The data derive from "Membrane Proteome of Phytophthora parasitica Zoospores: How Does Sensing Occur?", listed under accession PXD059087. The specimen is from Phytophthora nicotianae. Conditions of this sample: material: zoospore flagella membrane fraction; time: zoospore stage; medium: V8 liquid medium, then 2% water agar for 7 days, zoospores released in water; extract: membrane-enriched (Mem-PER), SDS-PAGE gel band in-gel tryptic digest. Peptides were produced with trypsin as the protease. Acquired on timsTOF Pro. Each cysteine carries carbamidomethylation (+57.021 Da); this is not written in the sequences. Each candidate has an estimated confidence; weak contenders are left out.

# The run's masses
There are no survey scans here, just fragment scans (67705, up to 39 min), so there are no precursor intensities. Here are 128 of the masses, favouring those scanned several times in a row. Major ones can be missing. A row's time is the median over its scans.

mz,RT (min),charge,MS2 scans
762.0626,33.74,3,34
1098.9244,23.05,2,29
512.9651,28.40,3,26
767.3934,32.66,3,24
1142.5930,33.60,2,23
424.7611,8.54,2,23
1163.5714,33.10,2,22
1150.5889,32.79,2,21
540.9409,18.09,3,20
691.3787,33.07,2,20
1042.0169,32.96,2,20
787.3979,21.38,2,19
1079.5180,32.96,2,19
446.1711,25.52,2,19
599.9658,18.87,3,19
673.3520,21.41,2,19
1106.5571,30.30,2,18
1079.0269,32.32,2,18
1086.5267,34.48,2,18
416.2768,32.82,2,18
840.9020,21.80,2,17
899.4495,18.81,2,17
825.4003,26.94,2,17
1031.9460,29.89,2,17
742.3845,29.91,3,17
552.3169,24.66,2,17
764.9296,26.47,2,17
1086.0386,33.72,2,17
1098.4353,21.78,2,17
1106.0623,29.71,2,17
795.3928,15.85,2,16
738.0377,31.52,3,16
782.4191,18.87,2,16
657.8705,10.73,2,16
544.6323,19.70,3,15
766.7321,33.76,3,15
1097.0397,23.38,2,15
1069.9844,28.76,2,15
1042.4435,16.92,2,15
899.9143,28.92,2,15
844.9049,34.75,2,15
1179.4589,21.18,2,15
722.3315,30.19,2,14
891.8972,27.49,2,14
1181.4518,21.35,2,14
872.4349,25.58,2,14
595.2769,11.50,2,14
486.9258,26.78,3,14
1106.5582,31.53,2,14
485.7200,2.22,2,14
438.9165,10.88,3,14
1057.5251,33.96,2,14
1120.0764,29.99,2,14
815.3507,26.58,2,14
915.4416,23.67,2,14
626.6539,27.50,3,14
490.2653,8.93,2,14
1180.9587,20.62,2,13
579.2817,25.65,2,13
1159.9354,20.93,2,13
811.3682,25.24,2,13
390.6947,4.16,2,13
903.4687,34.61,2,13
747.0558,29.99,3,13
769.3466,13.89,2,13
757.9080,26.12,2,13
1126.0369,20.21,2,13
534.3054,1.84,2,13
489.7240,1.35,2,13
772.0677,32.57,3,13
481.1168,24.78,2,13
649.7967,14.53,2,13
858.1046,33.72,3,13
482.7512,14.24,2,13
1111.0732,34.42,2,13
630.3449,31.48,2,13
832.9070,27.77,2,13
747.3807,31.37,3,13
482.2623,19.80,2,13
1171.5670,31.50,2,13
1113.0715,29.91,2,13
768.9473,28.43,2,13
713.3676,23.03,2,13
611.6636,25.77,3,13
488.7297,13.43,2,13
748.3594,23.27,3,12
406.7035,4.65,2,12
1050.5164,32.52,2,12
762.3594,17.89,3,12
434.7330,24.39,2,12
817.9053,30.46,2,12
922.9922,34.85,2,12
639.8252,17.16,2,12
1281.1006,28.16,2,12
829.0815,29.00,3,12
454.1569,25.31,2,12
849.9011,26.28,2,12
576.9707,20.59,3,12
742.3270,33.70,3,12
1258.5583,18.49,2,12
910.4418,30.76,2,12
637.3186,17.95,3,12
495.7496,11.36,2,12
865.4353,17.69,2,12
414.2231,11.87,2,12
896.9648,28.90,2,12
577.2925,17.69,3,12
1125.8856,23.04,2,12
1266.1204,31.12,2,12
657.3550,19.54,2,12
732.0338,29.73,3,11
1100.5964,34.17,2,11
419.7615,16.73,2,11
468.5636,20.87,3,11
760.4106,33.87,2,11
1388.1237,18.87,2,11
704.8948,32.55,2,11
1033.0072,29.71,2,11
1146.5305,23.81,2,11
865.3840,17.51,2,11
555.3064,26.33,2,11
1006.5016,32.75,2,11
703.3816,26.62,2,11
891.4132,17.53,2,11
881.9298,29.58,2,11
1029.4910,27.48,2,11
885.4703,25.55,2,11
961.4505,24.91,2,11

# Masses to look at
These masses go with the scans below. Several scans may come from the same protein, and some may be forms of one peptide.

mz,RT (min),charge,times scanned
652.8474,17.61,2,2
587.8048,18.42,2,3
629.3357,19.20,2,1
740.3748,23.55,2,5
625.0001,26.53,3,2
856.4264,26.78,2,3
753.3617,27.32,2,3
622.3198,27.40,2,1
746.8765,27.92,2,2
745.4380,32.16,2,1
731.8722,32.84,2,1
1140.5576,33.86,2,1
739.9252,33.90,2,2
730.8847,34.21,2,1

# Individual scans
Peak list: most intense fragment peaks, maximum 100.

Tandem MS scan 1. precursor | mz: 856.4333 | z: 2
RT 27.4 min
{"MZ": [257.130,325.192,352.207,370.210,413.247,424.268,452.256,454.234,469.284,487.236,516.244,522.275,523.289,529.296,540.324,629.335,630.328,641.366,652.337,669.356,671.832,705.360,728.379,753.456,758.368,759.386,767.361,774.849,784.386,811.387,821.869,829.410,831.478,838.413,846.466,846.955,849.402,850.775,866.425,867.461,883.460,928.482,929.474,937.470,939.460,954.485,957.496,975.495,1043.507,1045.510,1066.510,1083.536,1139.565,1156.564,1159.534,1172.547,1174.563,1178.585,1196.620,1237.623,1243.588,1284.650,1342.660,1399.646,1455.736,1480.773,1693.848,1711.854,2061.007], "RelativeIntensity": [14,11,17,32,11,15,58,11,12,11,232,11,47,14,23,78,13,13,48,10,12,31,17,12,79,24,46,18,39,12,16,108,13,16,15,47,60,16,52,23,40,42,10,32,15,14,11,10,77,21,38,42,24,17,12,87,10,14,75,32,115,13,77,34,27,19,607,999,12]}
Fragment assignments: 516.244 = y4, 629.335 = y5, 758.368 = y6, 829.410 = y7, 928.482 = y8, 1043.507 = y9, 1172.547 = y10, 1243.588 = y11, 1342.660 = y12, 671.832 = y12 2+, 1455.736 = y13, 728.379 = y13 2+, 257.130 = b2, 370.210 = b3, 469.284 = b4, 540.324 = b5, 669.356 = b6, 784.386 = b7, 883.460 = b8, 954.485 = b9, 1083.536 = b10, 1196.620 = b11, 811.387 = y7-H2O, 352.207 = b3-H2O, 452.256 = b4-NH3, 523.289 = b5-NH3, 652.337 = b6-NH3, 767.361 = b7-NH3, 866.425 = b8-NH3, 937.470 = b9-NH3, 1066.510 = b10-NH3, 641.366 = a6, 1711.854 = parent
Peptide: QQIVAEDVAEIPEDR
Probability correct: 99%
Not ruled out: nothing close

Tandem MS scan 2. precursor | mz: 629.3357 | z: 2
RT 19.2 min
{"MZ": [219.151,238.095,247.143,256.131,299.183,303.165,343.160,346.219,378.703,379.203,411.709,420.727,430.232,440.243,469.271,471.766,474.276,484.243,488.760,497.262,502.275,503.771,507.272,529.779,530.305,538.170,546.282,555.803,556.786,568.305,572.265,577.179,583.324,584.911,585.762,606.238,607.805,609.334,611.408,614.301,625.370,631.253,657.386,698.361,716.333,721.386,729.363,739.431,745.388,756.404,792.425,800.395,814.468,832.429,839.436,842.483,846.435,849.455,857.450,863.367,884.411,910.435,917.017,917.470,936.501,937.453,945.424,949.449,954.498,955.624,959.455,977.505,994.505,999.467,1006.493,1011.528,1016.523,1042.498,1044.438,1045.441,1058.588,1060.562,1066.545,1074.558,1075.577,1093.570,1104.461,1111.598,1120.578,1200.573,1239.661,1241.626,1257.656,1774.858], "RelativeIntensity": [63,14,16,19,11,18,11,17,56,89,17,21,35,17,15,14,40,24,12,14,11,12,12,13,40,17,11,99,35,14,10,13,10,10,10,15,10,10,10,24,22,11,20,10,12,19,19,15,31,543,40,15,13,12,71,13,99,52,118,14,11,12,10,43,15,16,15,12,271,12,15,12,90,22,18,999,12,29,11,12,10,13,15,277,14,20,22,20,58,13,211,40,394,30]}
Fragment assignments: 530.305 = y4, 756.404 = y6, 378.703 = y6 2+, 857.450 = y7, 954.498 = y8, 1011.528 = y9, 555.803 = y10 2+, 247.143 = b2, 502.275 = b5, 839.436 = y7-H2O, 936.501 = y8-H2O, 994.505 = y9-NH3, 497.262 = y9-H2O 2+, 1093.570 = y10-NH3, 219.151 = a2, 474.276 = a5, 1257.656 = parent, 256.131 = int(GPT)
Peptide: FVGPTPENLQR
Probability correct: 99%
Not ruled out: nothing close
Probably mixed in: ANPQGALDFAQK, charge 2, m/z 630.32; its peaks: 721.386 = y6, 792.425 = y7, 849.455 = y8, 977.505 = y9, 1074.558 = y10

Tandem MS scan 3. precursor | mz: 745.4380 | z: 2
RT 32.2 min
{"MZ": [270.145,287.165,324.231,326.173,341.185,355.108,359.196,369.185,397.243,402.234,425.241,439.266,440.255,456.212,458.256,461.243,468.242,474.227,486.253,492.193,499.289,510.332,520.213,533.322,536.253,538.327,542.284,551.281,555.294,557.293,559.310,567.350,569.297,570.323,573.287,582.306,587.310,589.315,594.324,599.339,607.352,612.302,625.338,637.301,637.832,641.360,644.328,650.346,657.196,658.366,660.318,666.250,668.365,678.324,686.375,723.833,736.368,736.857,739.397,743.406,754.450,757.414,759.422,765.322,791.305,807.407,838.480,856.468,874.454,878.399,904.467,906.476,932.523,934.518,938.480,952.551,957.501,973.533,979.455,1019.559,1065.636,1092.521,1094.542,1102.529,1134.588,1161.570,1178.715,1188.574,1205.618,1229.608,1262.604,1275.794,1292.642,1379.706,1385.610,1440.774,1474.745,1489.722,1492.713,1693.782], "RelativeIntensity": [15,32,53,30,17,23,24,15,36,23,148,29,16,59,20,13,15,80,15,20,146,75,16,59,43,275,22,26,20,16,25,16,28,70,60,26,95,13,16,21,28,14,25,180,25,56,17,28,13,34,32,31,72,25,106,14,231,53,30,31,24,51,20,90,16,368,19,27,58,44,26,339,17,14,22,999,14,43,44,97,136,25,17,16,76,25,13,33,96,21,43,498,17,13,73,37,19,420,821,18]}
Fragment assignments: 402.234 = y4, 499.289 = y5, 570.323 = y6, 641.360 = y7, 754.450 = y8, 952.551 = y10, 1065.636 = y11, 533.322 = y11 2+, 1178.715 = y12, 425.241 = b4, 538.327 = b5, 838.480 = y9-NH3, 397.243 = a4, 510.332 = a5, 324.231 = int(PII), 326.173 = int(DPI)
Peptide: VDPIIPTLAAPPASK
Probability correct: 99%
Not ruled out: nothing close

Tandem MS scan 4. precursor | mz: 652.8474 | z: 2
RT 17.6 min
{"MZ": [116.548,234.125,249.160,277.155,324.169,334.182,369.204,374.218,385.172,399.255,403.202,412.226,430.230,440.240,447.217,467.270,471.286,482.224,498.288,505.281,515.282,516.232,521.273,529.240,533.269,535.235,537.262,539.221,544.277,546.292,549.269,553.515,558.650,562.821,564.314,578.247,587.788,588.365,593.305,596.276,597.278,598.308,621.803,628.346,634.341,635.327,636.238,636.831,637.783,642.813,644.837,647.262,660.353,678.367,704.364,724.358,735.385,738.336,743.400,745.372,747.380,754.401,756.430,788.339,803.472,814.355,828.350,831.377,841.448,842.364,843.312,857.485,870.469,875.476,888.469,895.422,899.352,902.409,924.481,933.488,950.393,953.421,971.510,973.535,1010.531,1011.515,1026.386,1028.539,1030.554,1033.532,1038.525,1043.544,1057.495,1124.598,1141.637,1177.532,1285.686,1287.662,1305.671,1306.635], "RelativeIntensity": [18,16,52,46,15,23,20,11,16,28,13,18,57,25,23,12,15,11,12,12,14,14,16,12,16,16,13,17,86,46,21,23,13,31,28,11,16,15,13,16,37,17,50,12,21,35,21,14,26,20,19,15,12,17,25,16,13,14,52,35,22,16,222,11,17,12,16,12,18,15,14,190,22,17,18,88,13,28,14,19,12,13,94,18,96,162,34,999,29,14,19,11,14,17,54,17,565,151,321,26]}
Fragment assignments: 430.230 = y4, 544.277 = y5, 756.430 = y7, 857.485 = y8, 971.510 = y9, 1028.539 = y10, 1141.637 = y11, 277.155 = b2, 334.182 = b3, 549.269 = b5, 875.476 = b8, 412.226 = y4-H2O, 1010.531 = y10-H2O, 1124.598 = y11-NH3, 743.400 = b7-H2O, 1011.515 = b10-H2O, 249.160 = a2, 521.273 = a5
Peptide: YIGNTIVNGPEK
Probability correct: 99%
Not ruled out: nothing close

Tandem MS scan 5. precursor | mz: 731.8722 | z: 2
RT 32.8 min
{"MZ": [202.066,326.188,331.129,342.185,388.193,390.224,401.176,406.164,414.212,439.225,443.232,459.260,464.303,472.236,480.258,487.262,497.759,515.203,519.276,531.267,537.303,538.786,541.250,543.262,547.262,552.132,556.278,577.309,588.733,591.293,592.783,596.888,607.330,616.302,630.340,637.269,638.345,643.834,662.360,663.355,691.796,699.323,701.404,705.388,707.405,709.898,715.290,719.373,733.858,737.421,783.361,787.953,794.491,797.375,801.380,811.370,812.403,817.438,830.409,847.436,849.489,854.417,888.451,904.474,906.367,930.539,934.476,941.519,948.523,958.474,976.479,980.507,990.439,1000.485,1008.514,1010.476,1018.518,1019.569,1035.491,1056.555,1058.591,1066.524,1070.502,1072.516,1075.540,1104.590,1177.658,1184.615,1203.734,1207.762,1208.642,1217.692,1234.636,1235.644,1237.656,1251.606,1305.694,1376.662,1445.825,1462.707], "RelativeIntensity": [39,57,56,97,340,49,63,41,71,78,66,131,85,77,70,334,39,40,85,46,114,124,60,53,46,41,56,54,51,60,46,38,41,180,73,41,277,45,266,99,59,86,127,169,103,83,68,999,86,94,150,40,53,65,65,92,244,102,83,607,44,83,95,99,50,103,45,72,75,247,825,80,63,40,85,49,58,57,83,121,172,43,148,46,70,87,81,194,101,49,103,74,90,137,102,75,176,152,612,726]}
Fragment assignments: 662.360 = y6, 719.373 = y7, 847.436 = y8, 976.479 = y9, 1075.540 = y10, 388.193 = b3, 487.262 = b4, 616.302 = b5, 801.380 = b7, 830.409 = y8-NH3, 958.474 = y9-H2O, 783.361 = b7-H2O, 459.260 = a4
Peptide: (pyro)-QIYVEQGPEAFAK
Probability correct: 90%
Not ruled out: nothing close

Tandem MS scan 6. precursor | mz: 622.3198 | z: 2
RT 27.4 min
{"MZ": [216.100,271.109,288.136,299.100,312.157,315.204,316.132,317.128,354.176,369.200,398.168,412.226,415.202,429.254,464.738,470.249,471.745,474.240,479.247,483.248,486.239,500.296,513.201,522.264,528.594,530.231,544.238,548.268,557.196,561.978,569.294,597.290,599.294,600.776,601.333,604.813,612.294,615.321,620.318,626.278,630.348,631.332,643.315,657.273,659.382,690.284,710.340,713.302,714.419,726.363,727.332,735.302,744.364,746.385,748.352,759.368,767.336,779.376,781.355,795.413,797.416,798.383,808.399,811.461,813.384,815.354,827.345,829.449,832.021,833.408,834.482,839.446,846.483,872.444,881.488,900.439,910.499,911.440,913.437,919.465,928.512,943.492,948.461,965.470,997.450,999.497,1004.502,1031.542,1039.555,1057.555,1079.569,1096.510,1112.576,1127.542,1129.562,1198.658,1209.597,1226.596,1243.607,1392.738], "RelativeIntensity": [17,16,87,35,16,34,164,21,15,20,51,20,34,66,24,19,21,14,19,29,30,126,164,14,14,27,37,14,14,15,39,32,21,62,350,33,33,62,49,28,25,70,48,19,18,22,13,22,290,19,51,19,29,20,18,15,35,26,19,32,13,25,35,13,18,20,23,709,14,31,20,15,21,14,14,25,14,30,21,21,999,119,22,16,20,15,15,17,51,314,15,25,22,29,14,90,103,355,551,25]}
Fragment assignments: 315.204 = y3, 429.254 = y4, 500.296 = y5, 601.333 = y6, 714.419 = y7, 829.449 = y8, 928.512 = y9, 1057.555 = y10, 316.132 = b2, 415.202 = b3, 530.231 = b4, 643.315 = b5, 744.364 = b6, 412.226 = y4-NH3, 910.499 = y9-H2O, 1039.555 = y10-H2O, 726.363 = b6-H2O, 911.440 = b8-H2O, 288.136 = a2, 615.321 = a5
Peptide: WEVDLTANPAK
Probability correct: 99%
Not ruled out: nothing close

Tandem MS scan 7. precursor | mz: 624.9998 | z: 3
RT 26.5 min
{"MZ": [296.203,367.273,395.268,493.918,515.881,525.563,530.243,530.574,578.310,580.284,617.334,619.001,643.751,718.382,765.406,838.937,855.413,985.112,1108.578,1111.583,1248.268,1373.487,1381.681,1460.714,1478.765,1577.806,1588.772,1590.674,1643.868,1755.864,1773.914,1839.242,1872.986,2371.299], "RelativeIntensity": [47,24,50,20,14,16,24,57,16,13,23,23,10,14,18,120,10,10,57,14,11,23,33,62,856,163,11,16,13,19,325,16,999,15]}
Fragment assignments: 617.334 = y5, 718.382 = y6, 1108.578 = y10, 1381.681 = y13, 1577.806 = y15, 838.937 = y16 2+, 1773.914 = y17, 296.203 = b3, 395.268 = b4, 765.406 = b8, 578.310 = b12 2+, 1460.714 = y14-H2O, 367.273 = a4, 619.001 = parent-H2O 3+, 1872.986 = parent
Peptide: VPVVPGTDGPVHTLEEAR
Probability correct: 90%
Not ruled out: nothing close

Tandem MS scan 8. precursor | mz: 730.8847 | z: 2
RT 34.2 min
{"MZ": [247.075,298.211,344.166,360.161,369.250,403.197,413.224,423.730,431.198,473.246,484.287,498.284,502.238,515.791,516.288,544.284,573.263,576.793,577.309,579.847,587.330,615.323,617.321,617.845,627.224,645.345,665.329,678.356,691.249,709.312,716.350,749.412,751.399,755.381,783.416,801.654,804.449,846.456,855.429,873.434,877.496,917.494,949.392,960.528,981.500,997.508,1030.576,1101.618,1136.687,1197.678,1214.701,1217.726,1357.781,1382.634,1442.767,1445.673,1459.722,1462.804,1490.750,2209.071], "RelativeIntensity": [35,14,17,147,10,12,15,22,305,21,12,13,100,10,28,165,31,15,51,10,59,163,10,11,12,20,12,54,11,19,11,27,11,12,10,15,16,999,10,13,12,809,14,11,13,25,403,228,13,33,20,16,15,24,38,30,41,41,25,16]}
Fragment assignments: 577.309 = y5, 678.356 = y6, 749.412 = y7, 846.456 = y8, 423.730 = y8 2+, 917.494 = y9, 1030.576 = y10, 515.791 = y10 2+, 1101.618 = y11, 1214.701 = y12, 247.075 = b2, 360.161 = b3, 431.198 = b4, 544.284 = b5, 615.323 = b6, 783.416 = b8, 1197.678 = y12-NH3, 516.288 = a5, 587.330 = a6, 369.250 = int(LAIA)
Peptide: DMLAIAPATSIAMR
Probability correct: 99%
Not ruled out: nothing close

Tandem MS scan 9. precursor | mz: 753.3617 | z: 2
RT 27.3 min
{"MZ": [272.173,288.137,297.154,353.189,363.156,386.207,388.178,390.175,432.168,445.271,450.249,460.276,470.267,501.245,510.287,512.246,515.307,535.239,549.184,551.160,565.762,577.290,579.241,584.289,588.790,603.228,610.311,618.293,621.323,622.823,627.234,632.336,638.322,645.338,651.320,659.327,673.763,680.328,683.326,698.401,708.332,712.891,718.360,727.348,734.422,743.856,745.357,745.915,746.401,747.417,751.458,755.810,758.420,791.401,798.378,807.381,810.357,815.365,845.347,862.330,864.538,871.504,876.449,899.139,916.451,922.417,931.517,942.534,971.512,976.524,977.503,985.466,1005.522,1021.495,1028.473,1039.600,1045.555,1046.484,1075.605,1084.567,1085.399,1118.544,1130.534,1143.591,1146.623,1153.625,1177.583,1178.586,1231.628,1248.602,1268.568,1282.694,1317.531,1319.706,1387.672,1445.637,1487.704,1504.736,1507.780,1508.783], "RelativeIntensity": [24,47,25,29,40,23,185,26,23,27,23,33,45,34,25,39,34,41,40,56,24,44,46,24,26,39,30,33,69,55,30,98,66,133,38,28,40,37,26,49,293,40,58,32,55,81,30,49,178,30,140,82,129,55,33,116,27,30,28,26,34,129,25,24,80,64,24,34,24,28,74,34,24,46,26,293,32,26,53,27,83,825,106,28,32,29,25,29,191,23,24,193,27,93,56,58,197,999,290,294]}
Fragment assignments: 708.332 = y6, 807.381 = y7, 922.417 = y8, 1021.495 = y9, 1118.544 = y10, 1231.628 = y11, 584.289 = b5, 798.378 = b7
Peptide: NCLPVDVPDADYK
Probability correct: 65%
Not ruled out: nothing close

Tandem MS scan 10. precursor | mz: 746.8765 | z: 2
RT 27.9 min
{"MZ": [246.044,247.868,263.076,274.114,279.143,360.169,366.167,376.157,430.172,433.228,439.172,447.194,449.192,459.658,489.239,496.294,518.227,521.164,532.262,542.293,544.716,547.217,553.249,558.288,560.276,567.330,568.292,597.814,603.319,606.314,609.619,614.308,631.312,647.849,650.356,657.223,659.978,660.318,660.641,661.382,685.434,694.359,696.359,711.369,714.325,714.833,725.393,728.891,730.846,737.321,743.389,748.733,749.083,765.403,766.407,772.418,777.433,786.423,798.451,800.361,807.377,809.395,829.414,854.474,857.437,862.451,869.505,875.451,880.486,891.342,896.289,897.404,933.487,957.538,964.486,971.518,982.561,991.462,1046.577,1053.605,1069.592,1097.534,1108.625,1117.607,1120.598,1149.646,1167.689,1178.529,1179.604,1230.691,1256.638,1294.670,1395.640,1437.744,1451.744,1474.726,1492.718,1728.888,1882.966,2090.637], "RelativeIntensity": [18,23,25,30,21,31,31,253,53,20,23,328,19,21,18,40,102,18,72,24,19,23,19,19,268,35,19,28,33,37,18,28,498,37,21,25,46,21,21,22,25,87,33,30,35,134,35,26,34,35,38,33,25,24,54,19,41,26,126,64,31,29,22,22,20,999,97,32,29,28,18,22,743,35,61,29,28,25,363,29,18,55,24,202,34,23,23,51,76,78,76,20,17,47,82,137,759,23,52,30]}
Fragment assignments: 694.359 = y6, 765.403 = y7, 862.451 = y8, 933.487 = y9, 1046.577 = y10, 1117.607 = y11, 1230.691 = y12, 263.076 = b2, 376.157 = b3, 447.194 = b4, 560.276 = b5, 631.312 = b6, 798.451 = y8-CH4SO, 1053.605 = y11-CH4SO, 603.319 = a6
Peptide: DM(ox)LAIAPATSIAM(ox)R
Probability correct: 99%
Not ruled out: nothing close

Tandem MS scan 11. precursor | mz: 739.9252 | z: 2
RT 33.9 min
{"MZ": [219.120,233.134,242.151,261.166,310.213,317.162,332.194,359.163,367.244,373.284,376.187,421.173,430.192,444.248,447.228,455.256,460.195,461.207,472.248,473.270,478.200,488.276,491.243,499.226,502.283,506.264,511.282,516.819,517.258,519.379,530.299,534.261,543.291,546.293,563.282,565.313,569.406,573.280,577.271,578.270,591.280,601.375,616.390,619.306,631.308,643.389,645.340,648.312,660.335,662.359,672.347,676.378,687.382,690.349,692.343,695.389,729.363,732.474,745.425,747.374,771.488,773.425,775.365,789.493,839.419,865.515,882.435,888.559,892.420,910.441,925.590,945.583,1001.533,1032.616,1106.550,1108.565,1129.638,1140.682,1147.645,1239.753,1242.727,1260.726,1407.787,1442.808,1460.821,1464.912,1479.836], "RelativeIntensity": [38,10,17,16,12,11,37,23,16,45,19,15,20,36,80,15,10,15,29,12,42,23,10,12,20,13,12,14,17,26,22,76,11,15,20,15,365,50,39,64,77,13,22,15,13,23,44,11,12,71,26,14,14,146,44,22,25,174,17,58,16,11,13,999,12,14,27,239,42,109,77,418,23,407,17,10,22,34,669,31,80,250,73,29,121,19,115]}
Fragment assignments: 373.284 = y3, 569.406 = y5, 732.474 = y6, 789.493 = y7, 888.559 = y8, 945.583 = y9, 1032.616 = y10, 516.819 = y10 2+, 1147.645 = y11, 1260.726 = y12, 1407.787 = y13, 332.194 = b3, 447.228 = b4, 534.261 = b5, 591.280 = b6, 690.349 = b7, 747.374 = b8, 910.441 = b9, 1106.550 = b11, 1129.638 = y11-H2O, 565.313 = y11-H2O 2+, 1242.727 = y12-H2O, 695.389 = y13-H2O 2+, 672.347 = b7-H2O, 729.363 = b8-H2O, 892.420 = b9-H2O, 506.264 = a5, 563.282 = a6, 662.359 = a7, 310.213 = int(PVI), 376.187 = int(FID)
Peptide: AFIDSGVGYPVIIK
Probability correct: 99%
Not ruled out: nothing close

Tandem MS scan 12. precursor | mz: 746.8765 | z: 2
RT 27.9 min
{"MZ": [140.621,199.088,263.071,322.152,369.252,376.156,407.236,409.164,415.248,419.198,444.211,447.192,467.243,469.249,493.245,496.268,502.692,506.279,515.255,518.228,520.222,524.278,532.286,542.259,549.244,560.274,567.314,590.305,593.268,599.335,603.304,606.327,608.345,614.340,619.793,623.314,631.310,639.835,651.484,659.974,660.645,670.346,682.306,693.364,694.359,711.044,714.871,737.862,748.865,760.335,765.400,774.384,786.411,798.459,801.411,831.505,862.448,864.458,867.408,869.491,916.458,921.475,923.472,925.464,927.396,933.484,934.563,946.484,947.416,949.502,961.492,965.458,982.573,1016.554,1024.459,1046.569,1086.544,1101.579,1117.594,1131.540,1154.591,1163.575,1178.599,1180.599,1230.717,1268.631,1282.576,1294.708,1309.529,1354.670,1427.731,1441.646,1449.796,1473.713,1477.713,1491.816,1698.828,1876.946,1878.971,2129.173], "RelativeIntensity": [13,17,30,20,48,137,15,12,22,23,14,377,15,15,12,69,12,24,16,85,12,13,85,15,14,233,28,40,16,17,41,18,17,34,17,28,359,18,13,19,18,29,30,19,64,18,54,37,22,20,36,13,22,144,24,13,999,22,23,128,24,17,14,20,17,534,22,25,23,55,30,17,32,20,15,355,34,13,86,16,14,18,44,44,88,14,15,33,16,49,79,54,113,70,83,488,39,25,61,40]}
The same precursor as scan 10 and at about the same time. Recurring here: that scan's b5, b6, y6, y7, y8, y9, y10 and y11.
Fragment assignments: 322.152 = y2, 506.279 = y4, 694.359 = y6, 765.400 = y7, 862.448 = y8, 933.484 = y9, 467.243 = y9 2+, 1046.569 = y10, 1117.594 = y11, 263.071 = b2, 376.156 = b3, 447.192 = b4, 560.274 = b5, 631.310 = b6, 869.491 = y9-CH4SO, 916.458 = y9-NH3, 982.573 = y10-CH4SO, 542.259 = b5-H2O, 567.314 = b6-CH4SO, 419.198 = a4, 737.862 = parent-H2O 2+, 369.252 = int(LAIA)
Peptide: DM(ox)LAIAPATSIAM(ox)R
Probability correct: 99%
Not ruled out: nothing close

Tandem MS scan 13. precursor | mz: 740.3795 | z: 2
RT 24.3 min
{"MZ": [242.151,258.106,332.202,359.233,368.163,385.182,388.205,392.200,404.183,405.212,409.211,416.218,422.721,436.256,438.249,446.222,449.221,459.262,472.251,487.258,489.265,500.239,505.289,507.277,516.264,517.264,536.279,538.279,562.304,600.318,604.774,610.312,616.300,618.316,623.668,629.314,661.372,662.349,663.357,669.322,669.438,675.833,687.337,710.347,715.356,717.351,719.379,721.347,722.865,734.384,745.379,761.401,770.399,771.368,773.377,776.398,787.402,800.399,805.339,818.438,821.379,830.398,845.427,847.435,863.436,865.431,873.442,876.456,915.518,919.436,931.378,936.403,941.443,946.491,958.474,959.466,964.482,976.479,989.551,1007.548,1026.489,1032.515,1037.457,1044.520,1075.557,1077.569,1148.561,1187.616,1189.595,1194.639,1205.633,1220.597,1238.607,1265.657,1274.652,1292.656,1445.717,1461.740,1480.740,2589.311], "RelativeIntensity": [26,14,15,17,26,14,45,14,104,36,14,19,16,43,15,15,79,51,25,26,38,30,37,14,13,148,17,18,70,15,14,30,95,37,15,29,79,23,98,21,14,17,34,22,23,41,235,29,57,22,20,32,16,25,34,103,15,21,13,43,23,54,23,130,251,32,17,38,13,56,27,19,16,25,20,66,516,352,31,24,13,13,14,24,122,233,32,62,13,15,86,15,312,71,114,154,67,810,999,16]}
Relative to scan 5, the neutral mass is about 17.01 Da heavier. Shared peaks include scan 5's y6, y7, y8, y9 and y10. Moved by the same mass: scan 5's b3 to 405.212.
Fragment assignments: 436.256 = y4, 662.349 = y6, 719.379 = y7, 847.435 = y8, 976.479 = y9, 1075.557 = y10, 538.279 = y10 2+, 1238.607 = y11, 242.151 = b2, 405.212 = b3, 1044.520 = b9, 830.398 = y8-NH3, 958.474 = y9-H2O, 959.466 = y9-NH3, 1220.597 = y11-H2O, 487.258 = b4-NH3, 616.300 = b5-NH3, 800.399 = b7-H2O, 1026.489 = b9-H2O
Peptide: QIYVEQGPEAFAK
Probability correct: 99%
Not ruled out: nothing close
Probably mixed in: TSSQITSDVIGNMK, charge 2, m/z 740.87; its peaks: 392.200 = y3, 449.221 = y4, 517.264 = b5, 562.304 = y5, 618.316 = b6, 661.372 = y6, 776.398 = y7, 863.436 = y8, 919.436 = b9, 964.482 = y9, 1077.569 = y10, 1205.633 = y11, 1292.656 = y12

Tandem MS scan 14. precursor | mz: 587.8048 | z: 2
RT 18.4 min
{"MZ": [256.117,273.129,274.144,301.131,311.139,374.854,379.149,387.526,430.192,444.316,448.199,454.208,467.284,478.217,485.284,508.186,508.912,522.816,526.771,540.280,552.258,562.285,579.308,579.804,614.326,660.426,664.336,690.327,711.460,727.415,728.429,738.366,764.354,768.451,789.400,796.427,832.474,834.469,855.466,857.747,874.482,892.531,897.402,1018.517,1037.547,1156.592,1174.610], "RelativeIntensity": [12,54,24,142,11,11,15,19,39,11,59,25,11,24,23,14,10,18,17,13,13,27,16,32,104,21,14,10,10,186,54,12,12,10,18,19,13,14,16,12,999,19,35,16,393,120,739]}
Fragment assignments: 485.284 = y4, 614.326 = y5, 727.415 = y6, 874.482 = y7, 1037.547 = y8, 301.131 = b2, 448.199 = b3, 690.327 = b5, 789.400 = b6, 430.192 = b3-H2O, 1174.610 = parent, 311.139 = int(YF)
Peptide: HYFIEVNPR
Probability correct: 99%
Not ruled out: nothing close

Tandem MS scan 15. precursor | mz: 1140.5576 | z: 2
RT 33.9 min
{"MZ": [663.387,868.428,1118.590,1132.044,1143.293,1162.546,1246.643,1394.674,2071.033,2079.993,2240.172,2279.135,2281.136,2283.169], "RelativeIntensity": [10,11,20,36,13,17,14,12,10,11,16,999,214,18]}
Fragment assignments: 663.387 = y5, 1118.590 = y10, 1246.643 = y11, 868.428 = y16 2+, 2079.993 = y19, 1162.546 = b11, 1132.044 = parent-NH3 2+
Peptide: VTTENPSTGFQPDSGVIEVFR
Probability correct: 90%
Not ruled out: nothing close

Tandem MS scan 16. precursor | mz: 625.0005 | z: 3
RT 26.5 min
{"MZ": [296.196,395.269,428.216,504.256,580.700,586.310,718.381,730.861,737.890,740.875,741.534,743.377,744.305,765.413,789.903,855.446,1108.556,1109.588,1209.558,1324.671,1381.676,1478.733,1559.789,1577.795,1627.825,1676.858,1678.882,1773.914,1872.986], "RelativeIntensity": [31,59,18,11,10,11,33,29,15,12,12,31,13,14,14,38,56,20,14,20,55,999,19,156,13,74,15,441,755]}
The same precursor as scan 7 and at about the same time. The peaks in common include that scan's b3, b4, b8, y6, y10, y13, y15 and y17.
Fragment assignments: 718.381 = y6, 855.446 = y7, 428.216 = y7 2+, 1108.556 = y10, 1324.671 = y12, 1381.676 = y13, 1478.733 = y14, 1577.795 = y15, 1676.858 = y16, 1773.914 = y17, 296.196 = b3, 395.269 = b4, 765.413 = b8, 1627.825 = b16, 730.861 = y14-H2O 2+, 1559.789 = y15-H2O, 1872.986 = parent
Peptide: VPVVPGTDGPVHTLEEAR
Probability correct: 99%
Not ruled out: nothing close

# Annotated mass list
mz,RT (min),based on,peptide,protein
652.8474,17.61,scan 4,YIGNTIVNGPEK,pyruvate carboxylase (W2LXQ7)
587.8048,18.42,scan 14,HYFIEVNPR,pyruvate carboxylase (W2LXQ7)
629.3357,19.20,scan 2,FVGPTPENLQR,pyruvate carboxylase (W2LXQ7)
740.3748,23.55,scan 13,QIYVEQGPEAFAK,pyruvate carboxylase (W2LXQ7)
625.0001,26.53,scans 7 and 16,VPVVPGTDGPVHTLEEAR,pyruvate carboxylase (W2LXQ7)
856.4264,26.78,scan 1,QQIVAEDVAEIPEDR,F-actin-capping protein subunit alpha (W2K5F4)
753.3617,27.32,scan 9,NCLPVDVPDADYK (uncertain),"F-actin-capping protein subunit alpha (W2K5F4), if the peptide is right"
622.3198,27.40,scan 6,WEVDLTANPAK,F-actin-capping protein subunit alpha (W2K5F4)
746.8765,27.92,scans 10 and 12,DM(ox)LAIAPATSIAM(ox)R,pyruvate carboxylase (W2LXQ7)
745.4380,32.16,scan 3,VDPIIPTLAAPPASK,pyruvate carboxylase (W2LXQ7)
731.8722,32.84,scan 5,(pyro)-QIYVEQGPEAFAK,pyruvate carboxylase (W2LXQ7)
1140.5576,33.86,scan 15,VTTENPSTGFQPDSGVIEVFR,pyruvate carboxylase (W2LXQ7)
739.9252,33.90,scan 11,AFIDSGVGYPVIIK,pyruvate carboxylase (W2LXQ7)
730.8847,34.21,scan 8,DMLAIAPATSIAMR,pyruvate carboxylase (W2LXQ7)

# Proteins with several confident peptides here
- Scans 1 and 6: 2 peptides of F-actin-capping protein subunit alpha (L917_19776, W2K5F4). These scans cover residues 105-119 and 180-190 of its 288 residues. Scan 9 may belong here too.
- Scans 2, 3, 4, 5, 7, 8, 10, 11, 12, 13, 14, 15 and 16: 9 peptides of pyruvate carboxylase (L917_01287, W2LXQ7). These scans cover residues 172-182, 198-229, 355-363, 413-433, 538-549, 561-575, 581-593 and 624-637 of its 1228 residues.